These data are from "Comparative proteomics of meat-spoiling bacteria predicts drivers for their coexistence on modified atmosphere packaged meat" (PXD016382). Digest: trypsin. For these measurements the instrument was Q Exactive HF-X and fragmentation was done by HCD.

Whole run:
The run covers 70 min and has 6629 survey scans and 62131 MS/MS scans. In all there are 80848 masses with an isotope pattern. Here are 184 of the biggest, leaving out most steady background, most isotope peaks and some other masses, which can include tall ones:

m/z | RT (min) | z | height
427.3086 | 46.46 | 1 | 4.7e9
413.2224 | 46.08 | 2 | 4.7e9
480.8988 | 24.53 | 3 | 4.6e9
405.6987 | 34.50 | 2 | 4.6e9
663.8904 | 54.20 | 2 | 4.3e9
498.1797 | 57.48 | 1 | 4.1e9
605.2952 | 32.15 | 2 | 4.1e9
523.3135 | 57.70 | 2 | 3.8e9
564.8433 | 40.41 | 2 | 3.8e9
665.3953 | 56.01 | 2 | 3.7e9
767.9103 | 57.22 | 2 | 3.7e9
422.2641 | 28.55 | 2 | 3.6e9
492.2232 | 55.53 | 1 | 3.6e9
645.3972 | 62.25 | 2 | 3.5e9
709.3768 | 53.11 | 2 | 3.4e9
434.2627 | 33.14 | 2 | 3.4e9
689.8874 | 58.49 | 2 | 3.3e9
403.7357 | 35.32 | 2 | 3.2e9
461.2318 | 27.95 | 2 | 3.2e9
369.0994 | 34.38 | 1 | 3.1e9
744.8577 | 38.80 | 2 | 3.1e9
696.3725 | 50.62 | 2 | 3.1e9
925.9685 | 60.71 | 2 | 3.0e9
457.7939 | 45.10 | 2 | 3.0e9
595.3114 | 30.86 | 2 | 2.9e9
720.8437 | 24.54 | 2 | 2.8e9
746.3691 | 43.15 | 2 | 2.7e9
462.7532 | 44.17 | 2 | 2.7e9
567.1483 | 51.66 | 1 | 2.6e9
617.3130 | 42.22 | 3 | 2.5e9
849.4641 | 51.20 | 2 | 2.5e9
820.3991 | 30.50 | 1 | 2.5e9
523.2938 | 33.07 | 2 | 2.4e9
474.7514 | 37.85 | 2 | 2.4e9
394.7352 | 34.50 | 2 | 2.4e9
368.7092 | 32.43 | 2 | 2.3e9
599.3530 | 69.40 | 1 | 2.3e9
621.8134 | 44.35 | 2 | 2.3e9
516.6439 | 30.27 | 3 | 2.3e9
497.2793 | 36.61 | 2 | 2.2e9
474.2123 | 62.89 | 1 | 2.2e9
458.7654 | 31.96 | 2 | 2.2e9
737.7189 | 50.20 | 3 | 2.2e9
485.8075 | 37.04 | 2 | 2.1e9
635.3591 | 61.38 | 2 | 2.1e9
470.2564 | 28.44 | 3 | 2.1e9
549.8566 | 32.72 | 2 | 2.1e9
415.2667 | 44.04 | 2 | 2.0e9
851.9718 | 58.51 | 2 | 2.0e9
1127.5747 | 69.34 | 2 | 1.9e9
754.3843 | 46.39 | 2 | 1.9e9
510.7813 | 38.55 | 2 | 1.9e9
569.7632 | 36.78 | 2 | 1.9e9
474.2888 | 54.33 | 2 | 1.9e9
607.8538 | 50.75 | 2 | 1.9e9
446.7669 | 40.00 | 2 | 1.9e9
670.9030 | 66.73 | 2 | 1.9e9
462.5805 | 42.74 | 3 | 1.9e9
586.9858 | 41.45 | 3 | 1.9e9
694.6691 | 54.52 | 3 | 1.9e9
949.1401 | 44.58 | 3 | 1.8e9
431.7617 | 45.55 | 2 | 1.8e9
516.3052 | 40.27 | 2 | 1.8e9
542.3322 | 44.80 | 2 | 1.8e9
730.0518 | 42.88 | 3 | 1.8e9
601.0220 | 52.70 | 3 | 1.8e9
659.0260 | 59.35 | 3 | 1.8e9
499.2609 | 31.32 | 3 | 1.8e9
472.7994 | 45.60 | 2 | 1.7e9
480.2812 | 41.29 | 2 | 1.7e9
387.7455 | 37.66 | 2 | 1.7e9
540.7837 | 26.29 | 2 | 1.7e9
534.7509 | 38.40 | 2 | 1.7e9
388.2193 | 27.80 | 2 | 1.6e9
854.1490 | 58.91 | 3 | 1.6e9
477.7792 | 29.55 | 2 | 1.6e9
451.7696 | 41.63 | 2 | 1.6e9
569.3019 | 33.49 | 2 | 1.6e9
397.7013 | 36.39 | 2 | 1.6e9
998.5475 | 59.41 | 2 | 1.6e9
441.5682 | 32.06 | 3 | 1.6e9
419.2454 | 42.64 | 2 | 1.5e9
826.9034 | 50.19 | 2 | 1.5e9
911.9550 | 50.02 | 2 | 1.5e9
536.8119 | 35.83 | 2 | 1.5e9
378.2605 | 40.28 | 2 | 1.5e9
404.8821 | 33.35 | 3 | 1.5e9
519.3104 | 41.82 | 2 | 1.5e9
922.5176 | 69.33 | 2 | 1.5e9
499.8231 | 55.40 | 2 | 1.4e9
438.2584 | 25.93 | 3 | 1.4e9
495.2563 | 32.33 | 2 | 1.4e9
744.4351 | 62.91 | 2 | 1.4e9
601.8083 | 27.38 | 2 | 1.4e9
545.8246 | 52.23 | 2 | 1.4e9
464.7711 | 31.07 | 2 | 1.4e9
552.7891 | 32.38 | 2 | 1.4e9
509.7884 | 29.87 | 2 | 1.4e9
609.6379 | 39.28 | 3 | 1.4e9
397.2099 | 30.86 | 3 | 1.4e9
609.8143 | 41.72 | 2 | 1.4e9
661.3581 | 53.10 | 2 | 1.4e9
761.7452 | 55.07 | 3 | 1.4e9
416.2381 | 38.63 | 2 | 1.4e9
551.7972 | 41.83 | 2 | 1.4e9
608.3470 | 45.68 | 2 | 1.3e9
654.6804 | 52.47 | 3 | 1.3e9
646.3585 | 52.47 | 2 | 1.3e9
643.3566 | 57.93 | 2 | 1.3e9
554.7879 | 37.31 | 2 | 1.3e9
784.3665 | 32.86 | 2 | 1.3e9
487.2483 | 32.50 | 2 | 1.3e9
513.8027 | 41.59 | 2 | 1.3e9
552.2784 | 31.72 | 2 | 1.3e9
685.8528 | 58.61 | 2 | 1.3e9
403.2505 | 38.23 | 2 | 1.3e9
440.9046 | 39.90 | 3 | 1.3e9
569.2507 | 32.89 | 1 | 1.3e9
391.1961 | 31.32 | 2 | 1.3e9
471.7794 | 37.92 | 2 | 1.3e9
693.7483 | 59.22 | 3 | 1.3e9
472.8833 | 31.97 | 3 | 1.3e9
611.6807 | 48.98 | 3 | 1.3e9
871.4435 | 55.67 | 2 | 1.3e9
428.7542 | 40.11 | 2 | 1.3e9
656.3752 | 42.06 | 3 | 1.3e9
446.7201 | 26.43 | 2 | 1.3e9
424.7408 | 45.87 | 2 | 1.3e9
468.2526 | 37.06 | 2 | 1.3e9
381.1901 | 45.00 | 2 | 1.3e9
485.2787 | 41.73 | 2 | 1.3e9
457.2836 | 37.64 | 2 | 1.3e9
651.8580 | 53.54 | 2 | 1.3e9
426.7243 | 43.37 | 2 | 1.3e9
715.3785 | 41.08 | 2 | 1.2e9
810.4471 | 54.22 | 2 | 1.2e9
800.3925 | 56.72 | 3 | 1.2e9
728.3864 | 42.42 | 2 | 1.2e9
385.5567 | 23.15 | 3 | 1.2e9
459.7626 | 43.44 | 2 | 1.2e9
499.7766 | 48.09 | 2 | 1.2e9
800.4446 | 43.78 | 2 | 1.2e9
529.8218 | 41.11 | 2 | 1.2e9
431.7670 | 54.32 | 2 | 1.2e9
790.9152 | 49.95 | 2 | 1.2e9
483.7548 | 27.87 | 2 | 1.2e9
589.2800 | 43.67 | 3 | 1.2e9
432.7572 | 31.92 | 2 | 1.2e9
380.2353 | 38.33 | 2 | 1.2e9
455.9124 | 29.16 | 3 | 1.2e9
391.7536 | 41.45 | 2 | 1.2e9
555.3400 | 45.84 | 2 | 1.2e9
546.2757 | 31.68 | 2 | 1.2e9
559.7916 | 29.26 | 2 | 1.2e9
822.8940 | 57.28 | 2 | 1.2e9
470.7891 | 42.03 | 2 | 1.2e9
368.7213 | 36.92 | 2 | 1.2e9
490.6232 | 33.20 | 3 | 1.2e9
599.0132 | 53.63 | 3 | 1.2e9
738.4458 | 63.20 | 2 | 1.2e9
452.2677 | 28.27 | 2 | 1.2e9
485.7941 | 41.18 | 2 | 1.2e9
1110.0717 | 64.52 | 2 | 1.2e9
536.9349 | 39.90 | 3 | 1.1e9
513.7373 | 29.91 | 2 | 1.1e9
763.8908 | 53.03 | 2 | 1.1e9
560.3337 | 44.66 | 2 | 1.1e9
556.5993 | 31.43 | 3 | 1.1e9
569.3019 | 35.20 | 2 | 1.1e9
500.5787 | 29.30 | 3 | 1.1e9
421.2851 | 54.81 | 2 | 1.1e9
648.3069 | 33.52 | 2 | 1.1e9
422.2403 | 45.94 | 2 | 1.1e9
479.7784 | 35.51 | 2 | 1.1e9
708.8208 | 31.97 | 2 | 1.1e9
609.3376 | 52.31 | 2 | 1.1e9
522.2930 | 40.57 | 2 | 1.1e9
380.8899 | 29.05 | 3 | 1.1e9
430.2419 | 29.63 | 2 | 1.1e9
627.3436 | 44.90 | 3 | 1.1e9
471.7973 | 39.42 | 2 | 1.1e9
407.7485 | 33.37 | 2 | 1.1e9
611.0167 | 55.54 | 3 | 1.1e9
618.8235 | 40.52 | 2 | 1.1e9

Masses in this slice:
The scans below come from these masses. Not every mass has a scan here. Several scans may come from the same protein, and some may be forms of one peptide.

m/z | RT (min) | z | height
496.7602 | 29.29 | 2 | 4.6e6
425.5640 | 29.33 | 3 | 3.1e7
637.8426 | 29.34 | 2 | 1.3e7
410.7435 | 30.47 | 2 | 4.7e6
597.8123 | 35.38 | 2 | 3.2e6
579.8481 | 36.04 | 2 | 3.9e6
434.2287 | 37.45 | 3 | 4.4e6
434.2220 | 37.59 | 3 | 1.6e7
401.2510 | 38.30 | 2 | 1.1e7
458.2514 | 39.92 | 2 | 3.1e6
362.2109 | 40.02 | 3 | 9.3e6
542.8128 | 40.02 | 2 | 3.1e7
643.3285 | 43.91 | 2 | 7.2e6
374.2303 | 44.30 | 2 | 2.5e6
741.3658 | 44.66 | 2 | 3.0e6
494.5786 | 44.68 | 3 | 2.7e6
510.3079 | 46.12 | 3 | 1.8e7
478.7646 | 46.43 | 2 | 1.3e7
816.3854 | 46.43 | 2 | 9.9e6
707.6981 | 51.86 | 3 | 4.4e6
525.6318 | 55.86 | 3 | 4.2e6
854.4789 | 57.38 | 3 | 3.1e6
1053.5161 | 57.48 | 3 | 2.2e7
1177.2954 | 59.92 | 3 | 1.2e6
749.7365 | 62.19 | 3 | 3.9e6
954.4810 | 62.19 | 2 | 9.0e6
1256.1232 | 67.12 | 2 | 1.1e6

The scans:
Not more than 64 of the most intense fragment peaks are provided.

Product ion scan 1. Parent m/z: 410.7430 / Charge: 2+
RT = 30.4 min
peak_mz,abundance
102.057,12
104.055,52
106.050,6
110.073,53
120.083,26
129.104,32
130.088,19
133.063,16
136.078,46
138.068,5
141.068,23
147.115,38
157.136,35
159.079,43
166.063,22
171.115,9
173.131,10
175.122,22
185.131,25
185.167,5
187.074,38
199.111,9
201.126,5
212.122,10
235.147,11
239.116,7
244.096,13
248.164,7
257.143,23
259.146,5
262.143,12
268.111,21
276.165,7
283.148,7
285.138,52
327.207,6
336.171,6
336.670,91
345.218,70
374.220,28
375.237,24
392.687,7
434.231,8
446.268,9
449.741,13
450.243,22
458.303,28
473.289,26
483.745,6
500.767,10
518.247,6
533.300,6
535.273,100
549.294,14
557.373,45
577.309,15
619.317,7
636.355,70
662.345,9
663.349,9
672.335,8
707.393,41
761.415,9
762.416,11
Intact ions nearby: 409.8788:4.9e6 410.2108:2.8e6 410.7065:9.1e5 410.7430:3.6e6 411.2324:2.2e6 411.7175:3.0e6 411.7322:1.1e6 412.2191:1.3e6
Best candidate: IAYVAQR - 98%
Marked peaks:
Imm-Y	136.08
a2	157.14
y1	175.12
b2	185.13
y3	374.22
y4	473.29
y5	636.36
y6	707.39
Probably mixed in: MPTHVEVSAEK [z=3] - y1 147.12, y4 434.23, y5 533.30, y6 662.35, y7 761.42

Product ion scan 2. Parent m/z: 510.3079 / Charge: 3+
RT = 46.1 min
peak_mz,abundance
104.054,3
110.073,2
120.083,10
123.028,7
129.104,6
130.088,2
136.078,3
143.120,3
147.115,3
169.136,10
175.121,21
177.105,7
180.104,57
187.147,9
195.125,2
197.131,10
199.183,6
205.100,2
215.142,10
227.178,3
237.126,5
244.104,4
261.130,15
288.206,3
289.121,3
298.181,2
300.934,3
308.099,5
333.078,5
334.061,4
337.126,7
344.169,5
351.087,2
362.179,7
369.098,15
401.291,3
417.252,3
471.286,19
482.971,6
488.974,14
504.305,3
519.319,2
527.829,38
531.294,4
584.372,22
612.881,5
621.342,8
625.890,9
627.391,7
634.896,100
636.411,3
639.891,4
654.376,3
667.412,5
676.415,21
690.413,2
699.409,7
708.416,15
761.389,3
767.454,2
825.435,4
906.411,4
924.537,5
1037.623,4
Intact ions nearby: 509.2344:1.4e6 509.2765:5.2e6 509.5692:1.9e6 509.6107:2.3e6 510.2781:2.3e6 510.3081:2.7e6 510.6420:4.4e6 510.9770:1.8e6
Best candidate: LM[Oxidation]TIIGTRPEIIR - 99%
Marked peaks:
Imm-M	104.05
y1	175.12
int(TI-CO)	187.15
b2-CH4SO	197.13
int(II-CO)	199.18
int(TI)	215.14
int(II)	227.18
b2	261.13
y2	288.21
b3-CH4SO	298.18
b3-H2O	344.17
b3	362.18
y3	401.29
y8++	471.29
p-CH4SO+++	488.97
p-H2O+++	504.31
y9-NH3++	519.32
y9++	527.83
y10++	584.37
y11-H2O++	625.89
y5	627.39
y11++	634.90
y12-CH4SO++	676.42
y12-H2O++	699.41
y12++	708.42
y8-NH3	924.54
y9-NH3	1037.62

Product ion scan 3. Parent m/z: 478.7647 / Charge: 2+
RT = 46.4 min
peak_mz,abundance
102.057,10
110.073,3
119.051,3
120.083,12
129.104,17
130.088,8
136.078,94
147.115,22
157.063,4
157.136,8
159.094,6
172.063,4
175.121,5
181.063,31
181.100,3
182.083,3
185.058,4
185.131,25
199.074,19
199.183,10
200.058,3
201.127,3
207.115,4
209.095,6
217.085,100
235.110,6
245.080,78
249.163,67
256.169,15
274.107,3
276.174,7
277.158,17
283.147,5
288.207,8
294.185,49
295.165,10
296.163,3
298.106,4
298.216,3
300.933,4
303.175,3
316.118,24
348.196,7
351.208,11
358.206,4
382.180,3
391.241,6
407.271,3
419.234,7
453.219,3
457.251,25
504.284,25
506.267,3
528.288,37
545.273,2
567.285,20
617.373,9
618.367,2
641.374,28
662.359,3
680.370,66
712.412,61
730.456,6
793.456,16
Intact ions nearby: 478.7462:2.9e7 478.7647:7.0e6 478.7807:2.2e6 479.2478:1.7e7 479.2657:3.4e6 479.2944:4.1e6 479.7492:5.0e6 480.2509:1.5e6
Best candidate: YLLSEGFK - 90%
Marked peaks:
Imm-E	102.06
Imm-F	120.08
y1-H2O	129.10
y1-NH3	130.09
Imm-Y	136.08
y1	147.12
a2	249.16
int(SEG)	274.11
y2-H2O	276.17
b2	277.16
y2	294.19
y3	351.21
y5	567.29
y6-H2O	662.36
y6	680.37
y7	793.46
Probably mixed in: DEALAYFK [z=2] - b2 245.08, b3 316.12, y3 457.25, y4 528.29, y5 641.37, y6 712.41

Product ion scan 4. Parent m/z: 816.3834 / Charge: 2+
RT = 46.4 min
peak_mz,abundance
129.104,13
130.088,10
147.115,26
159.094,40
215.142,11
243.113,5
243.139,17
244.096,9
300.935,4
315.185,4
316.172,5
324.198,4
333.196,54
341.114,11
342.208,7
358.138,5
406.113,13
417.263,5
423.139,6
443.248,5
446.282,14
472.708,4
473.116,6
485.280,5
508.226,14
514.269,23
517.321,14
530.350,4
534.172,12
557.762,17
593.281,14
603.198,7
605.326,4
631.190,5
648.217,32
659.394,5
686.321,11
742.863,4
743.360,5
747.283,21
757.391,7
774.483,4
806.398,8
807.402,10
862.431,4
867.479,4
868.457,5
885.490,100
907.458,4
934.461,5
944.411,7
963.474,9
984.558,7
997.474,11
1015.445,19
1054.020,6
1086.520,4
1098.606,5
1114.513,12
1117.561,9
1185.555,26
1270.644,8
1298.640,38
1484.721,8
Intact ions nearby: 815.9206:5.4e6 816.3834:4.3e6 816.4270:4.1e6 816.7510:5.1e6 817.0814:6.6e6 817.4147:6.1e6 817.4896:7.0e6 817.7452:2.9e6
Best candidate: C[Pyro-carbamidomethyl]FDQNVPEEINRK - 40%; or something else - 60%
Marked peaks:
y1-H2O	129.10
y1-NH3	130.09
y1	147.12
int(DQN)	358.14
b3	406.11
y3	417.26
y7++	443.25
y4	530.35
b4	534.17
y10-NH3++	605.33
b5-NH3	631.19
b5	648.22
y5	659.39
b6	747.28
y7-H2O	867.48
y7-NH3	868.46
y7	885.49
y8	984.56
y9	1098.61

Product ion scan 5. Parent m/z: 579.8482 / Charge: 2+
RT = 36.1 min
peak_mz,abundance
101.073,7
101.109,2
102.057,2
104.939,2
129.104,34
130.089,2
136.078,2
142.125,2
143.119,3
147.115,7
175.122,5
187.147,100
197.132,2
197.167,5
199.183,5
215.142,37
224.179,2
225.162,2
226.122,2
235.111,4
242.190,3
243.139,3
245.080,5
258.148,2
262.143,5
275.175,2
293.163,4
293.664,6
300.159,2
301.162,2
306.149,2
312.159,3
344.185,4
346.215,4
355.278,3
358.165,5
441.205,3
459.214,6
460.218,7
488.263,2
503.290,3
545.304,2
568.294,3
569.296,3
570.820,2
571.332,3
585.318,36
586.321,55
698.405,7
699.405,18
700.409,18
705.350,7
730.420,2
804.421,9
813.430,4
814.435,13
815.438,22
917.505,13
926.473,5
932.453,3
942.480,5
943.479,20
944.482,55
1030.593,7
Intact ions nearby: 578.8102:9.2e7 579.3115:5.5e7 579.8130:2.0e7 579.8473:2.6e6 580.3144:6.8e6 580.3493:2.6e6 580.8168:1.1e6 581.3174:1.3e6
Best candidate: KLIVSDQIDK - 90%
Marked peaks:
Imm-Q	101.07
a1	101.11
y1-H2O	129.10
y1-NH3	130.09
y1	147.12
b2-H2O	224.18
b2-NH3	225.16
b2	242.19
y2	262.14
b3	355.28
y4	503.29
p-NH3++	571.33
y6	705.35
y7	804.42
y8	917.51
y9	1030.59
Probably mixed in: TLEDLPQNAR [z=2] - y1 175.12, b2 215.14, b3 344.19, b4 459.21, y4 488.26, y5 585.32, y6 698.41, y7 813.43, y8 942.48

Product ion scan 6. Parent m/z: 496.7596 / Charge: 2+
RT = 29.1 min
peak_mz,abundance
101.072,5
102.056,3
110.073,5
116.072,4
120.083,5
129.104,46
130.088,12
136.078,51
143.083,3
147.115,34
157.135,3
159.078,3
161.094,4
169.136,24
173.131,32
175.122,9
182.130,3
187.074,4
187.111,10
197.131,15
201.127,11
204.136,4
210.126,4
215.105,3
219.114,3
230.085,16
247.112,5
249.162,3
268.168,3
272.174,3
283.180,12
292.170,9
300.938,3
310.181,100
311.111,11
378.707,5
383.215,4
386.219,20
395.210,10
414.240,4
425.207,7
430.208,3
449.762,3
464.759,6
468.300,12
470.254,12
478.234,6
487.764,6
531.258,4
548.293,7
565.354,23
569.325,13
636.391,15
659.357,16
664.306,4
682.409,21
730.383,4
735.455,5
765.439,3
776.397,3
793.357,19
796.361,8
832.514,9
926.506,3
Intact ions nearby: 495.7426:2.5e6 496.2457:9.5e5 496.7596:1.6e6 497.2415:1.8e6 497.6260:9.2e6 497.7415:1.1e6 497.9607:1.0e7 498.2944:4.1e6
Best candidate: YM[Oxidation]IVSAHR - 99%
Marked peaks:
Imm-H	110.07
Imm-Y	136.08
y1	175.12
b2-CH4SO	247.11
b2	311.11
p-CH4SO++	464.76
y4	470.25
y5	569.33
y6	682.41
Probably mixed in: RSGETKPVAPPVPR [z=3] - y2 272.17, b4 430.21, y4 468.30, b5 531.26, y5 565.35, y6 636.39, b6 659.36, y8 832.51

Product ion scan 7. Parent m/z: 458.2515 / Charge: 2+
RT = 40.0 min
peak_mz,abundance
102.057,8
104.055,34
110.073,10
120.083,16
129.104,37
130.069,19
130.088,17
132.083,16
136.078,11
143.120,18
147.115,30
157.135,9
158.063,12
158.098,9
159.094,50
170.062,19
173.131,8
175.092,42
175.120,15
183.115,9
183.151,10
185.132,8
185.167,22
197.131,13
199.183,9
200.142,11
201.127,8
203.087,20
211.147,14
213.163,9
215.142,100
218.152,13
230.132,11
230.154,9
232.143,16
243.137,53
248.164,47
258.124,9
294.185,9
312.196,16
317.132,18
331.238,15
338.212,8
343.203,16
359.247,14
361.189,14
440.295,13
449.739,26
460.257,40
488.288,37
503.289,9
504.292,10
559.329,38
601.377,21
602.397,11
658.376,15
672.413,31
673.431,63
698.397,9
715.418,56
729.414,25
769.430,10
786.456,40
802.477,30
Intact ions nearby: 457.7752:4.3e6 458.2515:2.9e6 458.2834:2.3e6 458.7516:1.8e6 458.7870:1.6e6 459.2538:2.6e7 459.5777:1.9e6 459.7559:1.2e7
Best candidate: WALNHFK - 55%; or something else - 45%
Marked peaks:
Imm-H	110.07
Imm-F	120.08
y1-H2O	129.10
y1-NH3	130.09
y1	147.12
Imm-W	159.09
a2	230.13
b2	258.12
y2	294.19
p-NH3++	449.74
y5	658.38
y6	729.41
Probably mixed in: IEASAIIAK [z=2] - y2 218.15, b2 243.14, y3 331.24, y6 602.40, y7 673.43, y8 802.48

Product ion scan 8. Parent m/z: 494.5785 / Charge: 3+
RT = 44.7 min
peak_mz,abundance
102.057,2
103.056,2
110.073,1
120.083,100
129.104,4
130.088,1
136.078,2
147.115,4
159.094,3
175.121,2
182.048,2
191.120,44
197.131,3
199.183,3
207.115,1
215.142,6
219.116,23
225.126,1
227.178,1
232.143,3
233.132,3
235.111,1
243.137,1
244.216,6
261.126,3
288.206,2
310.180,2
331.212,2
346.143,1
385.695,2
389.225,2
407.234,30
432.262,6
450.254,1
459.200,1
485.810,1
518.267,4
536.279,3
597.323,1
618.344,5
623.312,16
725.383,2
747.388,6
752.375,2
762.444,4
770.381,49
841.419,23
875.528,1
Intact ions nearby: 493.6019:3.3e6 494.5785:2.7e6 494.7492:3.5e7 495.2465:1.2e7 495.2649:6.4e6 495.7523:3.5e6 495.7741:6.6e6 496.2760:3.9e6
Best candidate: HYSAFSGTDLDIR - 90%
Marked peaks:
Imm-H	110.07
Imm-F	120.08
Imm-Y	136.08
y1	175.12
y2	288.21
b4	459.20

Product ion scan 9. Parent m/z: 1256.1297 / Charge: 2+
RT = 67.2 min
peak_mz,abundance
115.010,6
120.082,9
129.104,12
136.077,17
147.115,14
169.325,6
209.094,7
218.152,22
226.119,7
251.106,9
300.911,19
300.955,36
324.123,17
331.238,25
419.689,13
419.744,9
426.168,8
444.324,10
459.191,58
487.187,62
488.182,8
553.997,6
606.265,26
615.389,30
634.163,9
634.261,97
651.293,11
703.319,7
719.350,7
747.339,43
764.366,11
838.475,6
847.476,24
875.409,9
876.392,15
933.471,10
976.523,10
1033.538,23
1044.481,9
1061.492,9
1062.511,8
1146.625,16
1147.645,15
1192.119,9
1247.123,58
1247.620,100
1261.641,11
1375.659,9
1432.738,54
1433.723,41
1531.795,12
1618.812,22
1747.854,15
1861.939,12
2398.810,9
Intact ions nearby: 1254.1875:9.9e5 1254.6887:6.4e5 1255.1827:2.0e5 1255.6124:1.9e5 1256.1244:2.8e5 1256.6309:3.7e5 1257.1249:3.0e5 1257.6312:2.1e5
Best candidate: QPDYFLESVGDNLGETMGNIIAK - 99%
Marked peaks:
Imm-F	120.08
y1-H2O	129.10
Imm-Y	136.08
y1	147.12
b2-NH3	209.09
y2	218.15
b2	226.12
b3-NH3	324.12
y3	331.24
int(DYF)	426.17
y4	444.32
b4-NH3	487.19
y6	615.39
b5-NH3	634.26
b5	651.29
b6-NH3	747.34
b6	764.37
y8	847.48
b7-H2O	875.41
b7-NH3	876.39
y9	976.52
y10	1033.54
b9-H2O	1061.49
y11	1146.63
p-H2O++	1247.12
p-NH3++	1247.62
y14	1432.74
y15	1531.80
y16	1618.81
y17	1747.85

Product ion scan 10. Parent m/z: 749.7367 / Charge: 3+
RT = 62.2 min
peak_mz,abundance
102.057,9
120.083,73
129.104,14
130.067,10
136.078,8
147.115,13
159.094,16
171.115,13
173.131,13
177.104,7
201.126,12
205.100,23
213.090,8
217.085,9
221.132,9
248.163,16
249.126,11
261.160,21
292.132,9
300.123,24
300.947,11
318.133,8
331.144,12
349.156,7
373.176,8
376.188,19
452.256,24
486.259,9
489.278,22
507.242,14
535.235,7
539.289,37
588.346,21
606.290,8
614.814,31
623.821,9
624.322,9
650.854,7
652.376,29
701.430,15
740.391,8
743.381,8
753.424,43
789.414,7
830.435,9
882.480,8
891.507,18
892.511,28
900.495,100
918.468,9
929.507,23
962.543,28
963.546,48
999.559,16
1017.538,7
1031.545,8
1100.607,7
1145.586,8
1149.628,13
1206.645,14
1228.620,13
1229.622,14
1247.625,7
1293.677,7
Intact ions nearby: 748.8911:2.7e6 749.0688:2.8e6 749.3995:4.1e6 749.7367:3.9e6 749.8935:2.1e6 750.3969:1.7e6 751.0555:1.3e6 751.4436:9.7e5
Best candidate: IGDSIKDTVSETVFTISGFTK at M+2 - 99%
Marked peaks:
Imm-E	102.06
Imm-F	120.08
y1-H2O	129.10
y1	147.12
b2	171.12
int(SI-CO)	173.13
int(GF-CO)	177.10
int(SI)	201.13
int(GF)	205.10
int(DT)	217.09
int(FT-CO)	221.13
y2	248.16
int(FT)	249.13
int(SGF)	292.13
int(SET-H2O)	300.12
int(SET)	318.13
b4	373.18
y4	452.26
b5	486.26
y5	539.29
b12-H2O++	614.81
b12++	623.82
b12++ iso1	624.32
y6	652.38
y7	753.42
b8	830.44
y8-H2O	882.48
y8	900.50
b9	929.51
y9	999.56
y10	1100.61
b11	1145.59
b12-H2O	1228.62
b12-H2O iso1	1229.62

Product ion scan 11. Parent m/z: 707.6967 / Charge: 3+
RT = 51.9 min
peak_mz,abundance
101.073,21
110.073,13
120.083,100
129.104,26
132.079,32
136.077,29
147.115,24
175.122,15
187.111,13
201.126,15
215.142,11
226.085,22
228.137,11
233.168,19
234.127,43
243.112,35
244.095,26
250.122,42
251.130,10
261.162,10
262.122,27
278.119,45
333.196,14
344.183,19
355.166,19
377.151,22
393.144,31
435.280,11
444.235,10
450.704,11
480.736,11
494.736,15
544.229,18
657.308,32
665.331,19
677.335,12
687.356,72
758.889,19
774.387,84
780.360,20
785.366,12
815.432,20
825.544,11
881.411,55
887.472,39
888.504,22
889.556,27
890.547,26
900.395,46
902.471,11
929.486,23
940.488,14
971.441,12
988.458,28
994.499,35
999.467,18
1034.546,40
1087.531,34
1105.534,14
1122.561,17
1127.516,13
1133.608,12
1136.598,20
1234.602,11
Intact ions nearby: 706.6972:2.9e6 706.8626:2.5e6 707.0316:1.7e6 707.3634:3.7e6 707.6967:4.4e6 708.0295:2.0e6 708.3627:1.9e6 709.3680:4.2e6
Best candidate: NQTYSHTGVVFLSPEQWK - 90%
Marked peaks:
Imm-Q	101.07
Imm-H	110.07
Imm-F	120.08
y1-H2O	129.10
Imm-Y	136.08
y1	147.12
b2-NH3	226.09
b2	243.11
y2	333.20
y5++	344.18
int(PEQ)	355.17
b9++	494.74
y5	687.36
y6	774.39
y7	887.47
b9-NH3	971.44
b9	988.46
y8	1034.55
b10	1087.53
y9	1133.61
b11	1234.60
Probably mixed in: HYNEIQDVQLTDDDFLR [z=3] - y1 175.12, y3 435.28, b5 657.31, y5 665.33, y6 780.36, b6 785.37, y7 881.41, b7 900.40, y8 994.50, b8 999.47, y9 1122.56

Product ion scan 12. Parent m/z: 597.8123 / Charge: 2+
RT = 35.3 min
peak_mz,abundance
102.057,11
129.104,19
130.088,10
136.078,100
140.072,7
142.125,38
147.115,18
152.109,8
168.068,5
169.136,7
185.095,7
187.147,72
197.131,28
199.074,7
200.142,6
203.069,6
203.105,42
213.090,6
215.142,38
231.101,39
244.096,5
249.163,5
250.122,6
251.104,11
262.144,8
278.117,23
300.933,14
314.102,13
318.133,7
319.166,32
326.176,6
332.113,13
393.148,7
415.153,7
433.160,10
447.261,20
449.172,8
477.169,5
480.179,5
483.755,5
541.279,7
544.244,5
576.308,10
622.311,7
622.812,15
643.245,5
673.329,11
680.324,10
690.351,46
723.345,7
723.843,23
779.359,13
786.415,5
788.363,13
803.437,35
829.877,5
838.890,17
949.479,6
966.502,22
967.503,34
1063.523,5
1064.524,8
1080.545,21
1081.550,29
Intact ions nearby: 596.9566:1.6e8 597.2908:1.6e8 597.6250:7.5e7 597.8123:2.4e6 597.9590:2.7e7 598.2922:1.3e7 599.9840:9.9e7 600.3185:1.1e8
Best candidate: none found

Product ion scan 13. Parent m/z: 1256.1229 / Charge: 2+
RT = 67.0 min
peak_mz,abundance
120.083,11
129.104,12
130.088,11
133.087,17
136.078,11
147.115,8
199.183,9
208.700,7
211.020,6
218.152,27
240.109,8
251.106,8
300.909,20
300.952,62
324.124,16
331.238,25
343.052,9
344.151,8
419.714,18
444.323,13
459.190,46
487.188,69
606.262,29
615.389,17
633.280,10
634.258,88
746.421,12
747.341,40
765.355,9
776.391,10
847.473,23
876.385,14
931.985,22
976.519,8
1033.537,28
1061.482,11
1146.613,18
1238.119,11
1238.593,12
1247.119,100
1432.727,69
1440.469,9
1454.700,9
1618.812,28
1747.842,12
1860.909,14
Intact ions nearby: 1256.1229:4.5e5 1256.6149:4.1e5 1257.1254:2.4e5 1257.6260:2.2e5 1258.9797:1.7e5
The same precursor as scan 9 and at about the same time. Shared peaks include that scan's y6, y8, y9, y10, y11, y14, y16 and y17.
Best candidate: QPDYFLESVGDNLGETMGNIIAK - 99%
Marked peaks:
Imm-F	120.08
y1-H2O	129.10
y1-NH3	130.09
Imm-Y	136.08
y1	147.12
y2	218.15
b3-NH3	324.12
y3	331.24
y4	444.32
b4-NH3	487.19
y6	615.39
b5-NH3	634.26
y7	746.42
b6-NH3	747.34
y8	847.47
b7-NH3	876.39
y9	976.52
y10	1033.54
b9-H2O	1061.48
y11	1146.61
p-H2O++	1247.12
y14	1432.73
y16	1618.81
y17	1747.84
y18	1860.91

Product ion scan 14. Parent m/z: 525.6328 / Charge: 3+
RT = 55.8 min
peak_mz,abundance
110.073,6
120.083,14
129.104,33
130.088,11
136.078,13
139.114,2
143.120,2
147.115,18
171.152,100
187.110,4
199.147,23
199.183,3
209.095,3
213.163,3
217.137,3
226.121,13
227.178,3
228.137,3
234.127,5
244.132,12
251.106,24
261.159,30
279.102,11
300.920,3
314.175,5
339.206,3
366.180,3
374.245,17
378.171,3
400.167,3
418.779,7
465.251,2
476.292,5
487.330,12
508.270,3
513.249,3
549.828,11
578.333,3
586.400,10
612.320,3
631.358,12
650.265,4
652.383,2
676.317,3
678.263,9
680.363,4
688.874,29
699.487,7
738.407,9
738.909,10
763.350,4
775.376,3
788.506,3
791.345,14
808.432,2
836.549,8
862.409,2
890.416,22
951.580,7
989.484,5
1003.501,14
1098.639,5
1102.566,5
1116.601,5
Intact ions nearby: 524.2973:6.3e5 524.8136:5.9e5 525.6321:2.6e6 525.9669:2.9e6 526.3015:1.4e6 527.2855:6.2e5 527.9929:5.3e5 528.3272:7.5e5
Best candidate: VVDYFDHLVILNK - 99%
Marked peaks:
Imm-H	110.07
Imm-F	120.08
y1-H2O	129.10
y1-NH3	130.09
Imm-Y	136.08
y1	147.12
a2	171.15
b2	199.15
int(IL-CO)	199.18
int(LV)	213.16
int(IL)	227.18
int(LN)	228.14
y2-NH3	244.13
int(DY-CO)	251.11
y2	261.16
int(DY)	279.10
b3	314.18
int(DHL)	366.18
y3	374.25
int(VDY)	378.17
int(FDH)	400.17
y7++	418.78
int(DHLV)	465.25
y8++	476.29
y4	487.33
int(FDHL)	513.25
y9++	549.83
y5	586.40
y10++	631.36
y11-NH3++	680.36
y11++	688.87
y6	699.49
y12++	738.41
y12++ iso1	738.91
y7	836.55
y8	951.58
b8	989.48
y9	1098.64

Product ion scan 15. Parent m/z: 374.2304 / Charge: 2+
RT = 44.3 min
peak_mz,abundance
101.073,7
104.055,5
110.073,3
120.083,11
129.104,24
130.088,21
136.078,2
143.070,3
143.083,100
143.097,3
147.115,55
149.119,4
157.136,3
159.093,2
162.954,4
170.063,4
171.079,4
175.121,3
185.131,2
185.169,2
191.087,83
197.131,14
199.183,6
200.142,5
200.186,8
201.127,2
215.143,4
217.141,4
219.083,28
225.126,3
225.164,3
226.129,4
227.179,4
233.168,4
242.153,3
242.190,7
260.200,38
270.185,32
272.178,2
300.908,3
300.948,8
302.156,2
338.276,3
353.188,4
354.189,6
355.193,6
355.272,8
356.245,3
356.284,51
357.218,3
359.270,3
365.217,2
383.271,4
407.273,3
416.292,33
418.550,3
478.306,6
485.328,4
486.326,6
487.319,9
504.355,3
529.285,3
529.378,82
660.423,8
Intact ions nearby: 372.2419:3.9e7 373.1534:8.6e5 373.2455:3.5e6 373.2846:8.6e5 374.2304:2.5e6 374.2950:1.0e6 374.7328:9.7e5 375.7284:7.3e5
Best candidate: SMLGVIK - 99%
Marked peaks:
Imm-M	104.06
y1-H2O	129.10
y1-NH3	130.09
y1	147.12
a2	191.09
b2	219.08
y2-H2O	242.19
y2	260.20
int(LGV)	270.19
int(MLG)	302.16
y3	359.27
int(LGVI)	383.27
y4	416.29
y5	529.38
y6	660.42

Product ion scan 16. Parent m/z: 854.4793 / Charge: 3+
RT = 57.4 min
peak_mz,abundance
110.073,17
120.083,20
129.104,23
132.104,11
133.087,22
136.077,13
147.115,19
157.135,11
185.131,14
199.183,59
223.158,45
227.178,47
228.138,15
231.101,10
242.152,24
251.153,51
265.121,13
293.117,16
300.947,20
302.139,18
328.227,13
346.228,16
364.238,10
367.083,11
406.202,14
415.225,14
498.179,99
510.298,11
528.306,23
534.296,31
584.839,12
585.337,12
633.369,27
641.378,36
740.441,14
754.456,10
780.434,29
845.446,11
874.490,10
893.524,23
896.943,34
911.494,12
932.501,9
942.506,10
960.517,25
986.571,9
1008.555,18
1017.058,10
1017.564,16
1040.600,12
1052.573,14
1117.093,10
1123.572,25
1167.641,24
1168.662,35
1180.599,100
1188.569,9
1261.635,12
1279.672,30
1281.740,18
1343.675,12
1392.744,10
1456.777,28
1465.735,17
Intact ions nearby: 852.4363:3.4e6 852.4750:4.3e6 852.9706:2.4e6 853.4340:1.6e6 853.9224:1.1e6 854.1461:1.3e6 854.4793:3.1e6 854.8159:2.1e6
Best candidate: unknown
A peptide near this m/z would explain some peaks: LLTEALGDKVQLVGDDLFVTNTAK [z=3] - b5 528.31, b10 1040.60, b11 1168.66, b12 1281.74, y13 1392.74

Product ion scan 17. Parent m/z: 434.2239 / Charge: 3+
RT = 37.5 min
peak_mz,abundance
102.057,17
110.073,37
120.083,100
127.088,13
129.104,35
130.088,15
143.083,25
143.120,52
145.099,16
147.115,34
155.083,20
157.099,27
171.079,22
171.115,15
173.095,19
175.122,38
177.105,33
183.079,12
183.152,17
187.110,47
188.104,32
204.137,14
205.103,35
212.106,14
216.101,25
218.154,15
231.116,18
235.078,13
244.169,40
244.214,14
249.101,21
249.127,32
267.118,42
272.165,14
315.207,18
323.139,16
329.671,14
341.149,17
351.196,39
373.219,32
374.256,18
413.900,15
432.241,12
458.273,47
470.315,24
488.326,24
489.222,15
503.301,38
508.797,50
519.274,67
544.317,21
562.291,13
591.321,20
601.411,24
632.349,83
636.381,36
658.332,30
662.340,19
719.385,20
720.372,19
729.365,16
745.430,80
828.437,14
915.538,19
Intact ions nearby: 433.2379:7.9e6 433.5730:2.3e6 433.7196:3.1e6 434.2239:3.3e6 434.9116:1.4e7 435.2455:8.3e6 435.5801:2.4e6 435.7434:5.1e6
Best candidate: IPIFHM[Oxidation]EAGNR - 60%; or something else - 40%
Marked peaks:
Imm-H	110.07
Imm-F	120.08
y1	175.12
a2	183.15
y8++	489.22

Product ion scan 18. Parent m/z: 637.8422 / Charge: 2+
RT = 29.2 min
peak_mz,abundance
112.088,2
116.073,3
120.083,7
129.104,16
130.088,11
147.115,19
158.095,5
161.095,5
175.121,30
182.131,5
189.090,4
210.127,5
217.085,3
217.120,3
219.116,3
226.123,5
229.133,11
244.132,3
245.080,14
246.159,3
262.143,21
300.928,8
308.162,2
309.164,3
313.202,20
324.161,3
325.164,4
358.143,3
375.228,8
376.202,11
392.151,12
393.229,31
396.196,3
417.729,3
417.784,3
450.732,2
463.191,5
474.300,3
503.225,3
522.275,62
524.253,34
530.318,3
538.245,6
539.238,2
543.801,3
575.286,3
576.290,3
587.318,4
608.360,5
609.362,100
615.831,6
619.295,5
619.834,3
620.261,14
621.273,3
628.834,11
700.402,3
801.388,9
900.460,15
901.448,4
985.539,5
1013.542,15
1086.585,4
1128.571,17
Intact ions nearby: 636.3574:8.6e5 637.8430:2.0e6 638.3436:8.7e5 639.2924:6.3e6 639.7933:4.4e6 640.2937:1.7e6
Best candidate: TSTERPEVLDK - 99%
Marked peaks:
Imm-R-NH3	112.09
y1-H2O	129.10
y1-NH3	130.09
y1	147.12
a2	161.10
b2	189.09
y2-H2O	244.13
y2	262.14
y3	375.23
b8++	450.73
y4	474.30
y9++	543.80
b5	575.29
y10++	587.32
p-H2O++	628.83
y6	700.40
b7	801.39
b8	900.46
y8	985.54
b9	1013.54
y9	1086.59
b10	1128.57

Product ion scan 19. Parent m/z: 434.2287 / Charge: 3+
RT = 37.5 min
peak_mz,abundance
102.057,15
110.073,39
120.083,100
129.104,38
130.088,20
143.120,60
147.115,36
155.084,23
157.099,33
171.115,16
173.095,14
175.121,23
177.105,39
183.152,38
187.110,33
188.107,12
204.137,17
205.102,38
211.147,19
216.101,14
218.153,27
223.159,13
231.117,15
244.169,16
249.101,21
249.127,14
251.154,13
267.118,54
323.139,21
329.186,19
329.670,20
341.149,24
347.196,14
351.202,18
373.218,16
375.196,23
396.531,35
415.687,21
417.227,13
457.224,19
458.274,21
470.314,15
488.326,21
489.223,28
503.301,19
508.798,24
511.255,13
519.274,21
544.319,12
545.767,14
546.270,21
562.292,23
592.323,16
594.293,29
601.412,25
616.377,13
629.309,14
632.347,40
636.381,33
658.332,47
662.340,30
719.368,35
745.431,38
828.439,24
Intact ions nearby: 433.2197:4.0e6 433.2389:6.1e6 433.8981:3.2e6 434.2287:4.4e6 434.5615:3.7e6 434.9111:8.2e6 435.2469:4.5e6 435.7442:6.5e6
Best candidate: IPIFHM[Oxidation]EAGNR - 99%
Marked peaks:
Imm-E	102.06
Imm-H	110.07
Imm-F	120.08
y1	175.12
a2	183.15
b2	211.15
y10+++	396.53
y7++	415.69
y4	417.23
y8-CH4SO++	457.22
y8++	489.22
y9++	545.77
y5	546.27
y10-CH4SO++	562.29
y10++	594.29
y6-CH4SO	629.31

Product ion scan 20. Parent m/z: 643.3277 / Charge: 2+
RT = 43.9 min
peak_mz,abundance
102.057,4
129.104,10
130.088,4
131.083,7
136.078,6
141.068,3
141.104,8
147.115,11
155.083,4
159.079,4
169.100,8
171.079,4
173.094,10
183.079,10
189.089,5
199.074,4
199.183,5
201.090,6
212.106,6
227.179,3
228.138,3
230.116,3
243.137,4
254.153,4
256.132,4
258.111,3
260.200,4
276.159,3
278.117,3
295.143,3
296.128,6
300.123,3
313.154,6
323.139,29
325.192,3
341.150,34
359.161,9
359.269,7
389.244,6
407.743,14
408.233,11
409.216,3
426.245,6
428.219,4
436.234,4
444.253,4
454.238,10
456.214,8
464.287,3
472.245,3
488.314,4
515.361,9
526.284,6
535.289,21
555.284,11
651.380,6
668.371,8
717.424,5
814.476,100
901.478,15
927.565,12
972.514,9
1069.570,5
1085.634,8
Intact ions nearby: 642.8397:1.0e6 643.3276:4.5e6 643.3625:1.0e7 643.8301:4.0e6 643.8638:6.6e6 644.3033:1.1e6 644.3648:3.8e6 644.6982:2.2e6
Best candidate: ESPASYYVLEK - 99%
Marked peaks:
a1	102.06
y1-H2O	129.10
y1-NH3	130.09
Imm-Y	136.08
y1	147.12
a2	189.09
b2-H2O	199.07
int(SPA)	256.13
y2	276.16
b3-H2O	296.13
y3	389.24
y4	488.31
y9-H2O++	526.28
y9++	535.29
y5	651.38
y7	901.48
y8	972.51
y9	1069.57

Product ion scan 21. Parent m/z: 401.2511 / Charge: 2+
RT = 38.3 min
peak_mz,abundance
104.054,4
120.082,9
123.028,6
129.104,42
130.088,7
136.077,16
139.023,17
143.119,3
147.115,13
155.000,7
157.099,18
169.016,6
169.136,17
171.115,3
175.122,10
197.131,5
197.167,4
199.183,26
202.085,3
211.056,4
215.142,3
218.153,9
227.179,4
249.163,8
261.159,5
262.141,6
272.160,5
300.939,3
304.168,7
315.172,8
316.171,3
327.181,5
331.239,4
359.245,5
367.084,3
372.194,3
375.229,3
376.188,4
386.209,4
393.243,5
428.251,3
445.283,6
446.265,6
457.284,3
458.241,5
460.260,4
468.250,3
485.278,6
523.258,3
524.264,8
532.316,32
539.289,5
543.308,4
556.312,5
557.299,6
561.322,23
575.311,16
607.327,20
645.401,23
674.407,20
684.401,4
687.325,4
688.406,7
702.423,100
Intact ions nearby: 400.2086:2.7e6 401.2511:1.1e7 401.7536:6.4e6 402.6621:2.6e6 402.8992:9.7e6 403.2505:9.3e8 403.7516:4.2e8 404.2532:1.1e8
Best candidate: VGLSNLAK - 99%
Marked peaks:
a2	129.10
y1-NH3	130.09
int(GL-CO)	143.12
y1	147.12
b2	157.10
int(GL)	171.12
int(SN)	202.09
y2	218.15
int(LSN)	315.17
y3	331.24
int(GLSN)	372.19
int(SNLA)	386.21
y4	445.28
y5	532.32
y6	645.40
y7	702.42

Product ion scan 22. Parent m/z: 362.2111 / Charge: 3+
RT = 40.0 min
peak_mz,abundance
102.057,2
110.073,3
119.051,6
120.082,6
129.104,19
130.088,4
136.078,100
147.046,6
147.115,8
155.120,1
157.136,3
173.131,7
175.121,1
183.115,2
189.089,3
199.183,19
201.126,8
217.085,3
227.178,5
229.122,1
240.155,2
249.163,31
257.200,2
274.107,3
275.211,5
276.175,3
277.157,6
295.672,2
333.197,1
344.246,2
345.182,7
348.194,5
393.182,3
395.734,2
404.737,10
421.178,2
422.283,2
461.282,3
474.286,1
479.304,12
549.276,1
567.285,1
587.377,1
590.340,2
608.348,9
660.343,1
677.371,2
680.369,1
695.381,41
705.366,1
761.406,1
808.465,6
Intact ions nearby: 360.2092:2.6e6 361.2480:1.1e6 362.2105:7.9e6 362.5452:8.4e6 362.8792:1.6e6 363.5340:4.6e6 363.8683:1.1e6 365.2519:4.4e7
Compared with scan 3, the neutral mass is about 128.10 Da heavier. Recurring here: that scan's b2 and y1. Moved by the same mass: scan 3's y2 to 422.28 (y3 here), y3 to 479.30 (y4 here), y5 to 695.38 (y6 here), y6 to 808.47 (y7 here).
Best candidate: YLLSEGFKK - 99%
Marked peaks:
Imm-E	102.06
Imm-F	120.08
y1-H2O	129.10
y1-NH3	130.09
Imm-Y	136.08
y1	147.12
int(LS-CO)	173.13
int(LS-H2O)	183.12
int(SE-CO)	189.09
int(LL-CO)	199.18
int(LS)	201.13
int(SE)	217.09
int(LL)	227.18
y4++	240.16
a2	249.16
y2-H2O	257.20
int(SEG)	274.11
y2	275.21
int(FK)	276.18
b2	277.16
y5-H2O++	295.67
int(GFK)	333.20
y6++	348.19
y7-H2O++	395.73
y7++	404.74
int(SEGF)	421.18
y3	422.28
y8++	461.28
y4	479.30
y5-H2O	590.34
y5	608.35
y6-H2O	677.37
y6	695.38
y7	808.47

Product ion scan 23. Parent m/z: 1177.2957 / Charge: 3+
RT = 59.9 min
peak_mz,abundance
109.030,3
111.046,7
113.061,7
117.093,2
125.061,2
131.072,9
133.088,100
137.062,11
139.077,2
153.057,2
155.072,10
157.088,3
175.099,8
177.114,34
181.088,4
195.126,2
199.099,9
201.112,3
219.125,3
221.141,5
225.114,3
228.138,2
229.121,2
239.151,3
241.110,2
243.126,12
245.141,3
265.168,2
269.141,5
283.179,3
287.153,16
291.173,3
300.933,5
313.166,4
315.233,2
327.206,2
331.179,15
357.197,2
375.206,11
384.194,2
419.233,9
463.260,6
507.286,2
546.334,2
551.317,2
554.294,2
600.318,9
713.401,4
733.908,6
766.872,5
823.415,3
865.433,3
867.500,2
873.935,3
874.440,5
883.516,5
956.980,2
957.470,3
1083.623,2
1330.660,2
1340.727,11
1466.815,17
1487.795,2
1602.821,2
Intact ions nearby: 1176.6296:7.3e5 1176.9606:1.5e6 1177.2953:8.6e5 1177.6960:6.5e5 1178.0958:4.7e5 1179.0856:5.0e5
Best candidate: NINVSYFGHNALSDITTTIPTGQSIGIIGPNGAGK at M+2 - 90%
Marked peaks:
b2	228.14
y8++	357.20
y7	600.32
y8	713.40
y16++	733.91
b14++	766.87
b15++	823.42
b16-NH3++	865.43
b16++	873.94
b16++ iso1	874.44
y10	883.52
y12	1083.62
b12	1330.66
y16	1466.82

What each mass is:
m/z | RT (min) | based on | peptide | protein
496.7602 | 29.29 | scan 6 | YM[Oxidation]IVSAHR | wecB
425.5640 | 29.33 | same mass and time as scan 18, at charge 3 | TSTERPEVLDK | wecB
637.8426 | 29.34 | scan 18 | TSTERPEVLDK | wecB
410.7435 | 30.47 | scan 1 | IAYVAQR | Metal ABC transporter ATP-binding protein (A0AAW9K7K1)
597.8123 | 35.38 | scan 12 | no label | -
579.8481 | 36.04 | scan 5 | KLIVSDQIDK | Metal ABC transporter ATP-binding protein (A0AAW9K7K1)
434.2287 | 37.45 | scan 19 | IPIFHM[Oxidation]EAGNR | wecB
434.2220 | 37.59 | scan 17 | IPIFHM[Oxidation]EAGNR (uncertain) | wecB, if the peptide is right
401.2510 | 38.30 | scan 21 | VGLSNLAK | Metal ABC transporter ATP-binding protein (A0AAW9K7K1)
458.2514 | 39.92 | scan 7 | WALNHFK (uncertain) | Cysteine hydrolase family protein (A0AAW9JXX6), if the peptide is right
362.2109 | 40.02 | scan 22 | YLLSEGFKK | wecB
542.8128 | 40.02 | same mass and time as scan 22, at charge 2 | YLLSEGFKK | wecB
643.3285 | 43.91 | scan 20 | ESPASYYVLEK | Putative hemin transport system permease protein HrtB (A0AAW9JSI2)
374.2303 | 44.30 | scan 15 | SMLGVIK | Metal ABC transporter ATP-binding protein (A0AAW9K7K1)
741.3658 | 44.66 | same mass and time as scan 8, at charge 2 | HYSAFSGTDLDIR | Cysteine hydrolase family protein (A0AAW9JXX6)
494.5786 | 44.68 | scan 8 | HYSAFSGTDLDIR | Cysteine hydrolase family protein (A0AAW9JXX6)
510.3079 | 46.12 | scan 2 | LM[Oxidation]TIIGTRPEIIR | wecB
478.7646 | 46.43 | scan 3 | YLLSEGFK | wecB
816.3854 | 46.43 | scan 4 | C[Pyro-carbamidomethyl]FDQNVPEEINRK (only a guess) | wecB, if the peptide is right
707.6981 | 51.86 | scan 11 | NQTYSHTGVVFLSPEQWK | Putative hemin transport system permease protein HrtB (A0AAW9JSI2)
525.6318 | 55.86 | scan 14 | VVDYFDHLVILNK | Metal ABC transporter ATP-binding protein (A0AAW9K7K1)
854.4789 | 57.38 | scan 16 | no label | -
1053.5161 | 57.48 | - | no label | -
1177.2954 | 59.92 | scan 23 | NINVSYFGHNALSDITTTIPTGQSIGIIGPNGAGK at M+2 | Metal ABC transporter ATP-binding protein (A0AAW9K7K1)
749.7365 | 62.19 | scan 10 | IGDSIKDTVSETVFTISGFTK at M+2 | Putative hemin transport system permease protein HrtB (A0AAW9JSI2)
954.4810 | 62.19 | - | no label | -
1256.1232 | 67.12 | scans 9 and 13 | QPDYFLESVGDNLGETMGNIIAK | wecB

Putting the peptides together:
- Scans 1, 5, 14, 15, 21 and 23: 6 peptides of Metal ABC transporter ATP-binding protein (RAK27_11220, A0AAW9K7K1). These scans cover residues 6-40, 46-52, 72-78, 122-129 and 197-219 of its 244 residues.
- Scans 2, 3, 6, 9, 13, 18, 19 and 22: 7 peptides of UDP-N-acetylglucosamine 2-epimerase (Non-hydrolyzing) (wecB, A0AAW9JSX2). These scans cover residues 6-18, 57-79, 112-122, 154-162, 199-206 and 301-311 of its 374 residues. Scans 4 and 17 may belong here too.
- Scans 10, 11 and 20: 3 peptides of Putative hemin transport system permease protein HrtB (RAK27_06175, A0AAW9JSI2). These scans cover residues 49-59 and 148-186 of its 362 residues.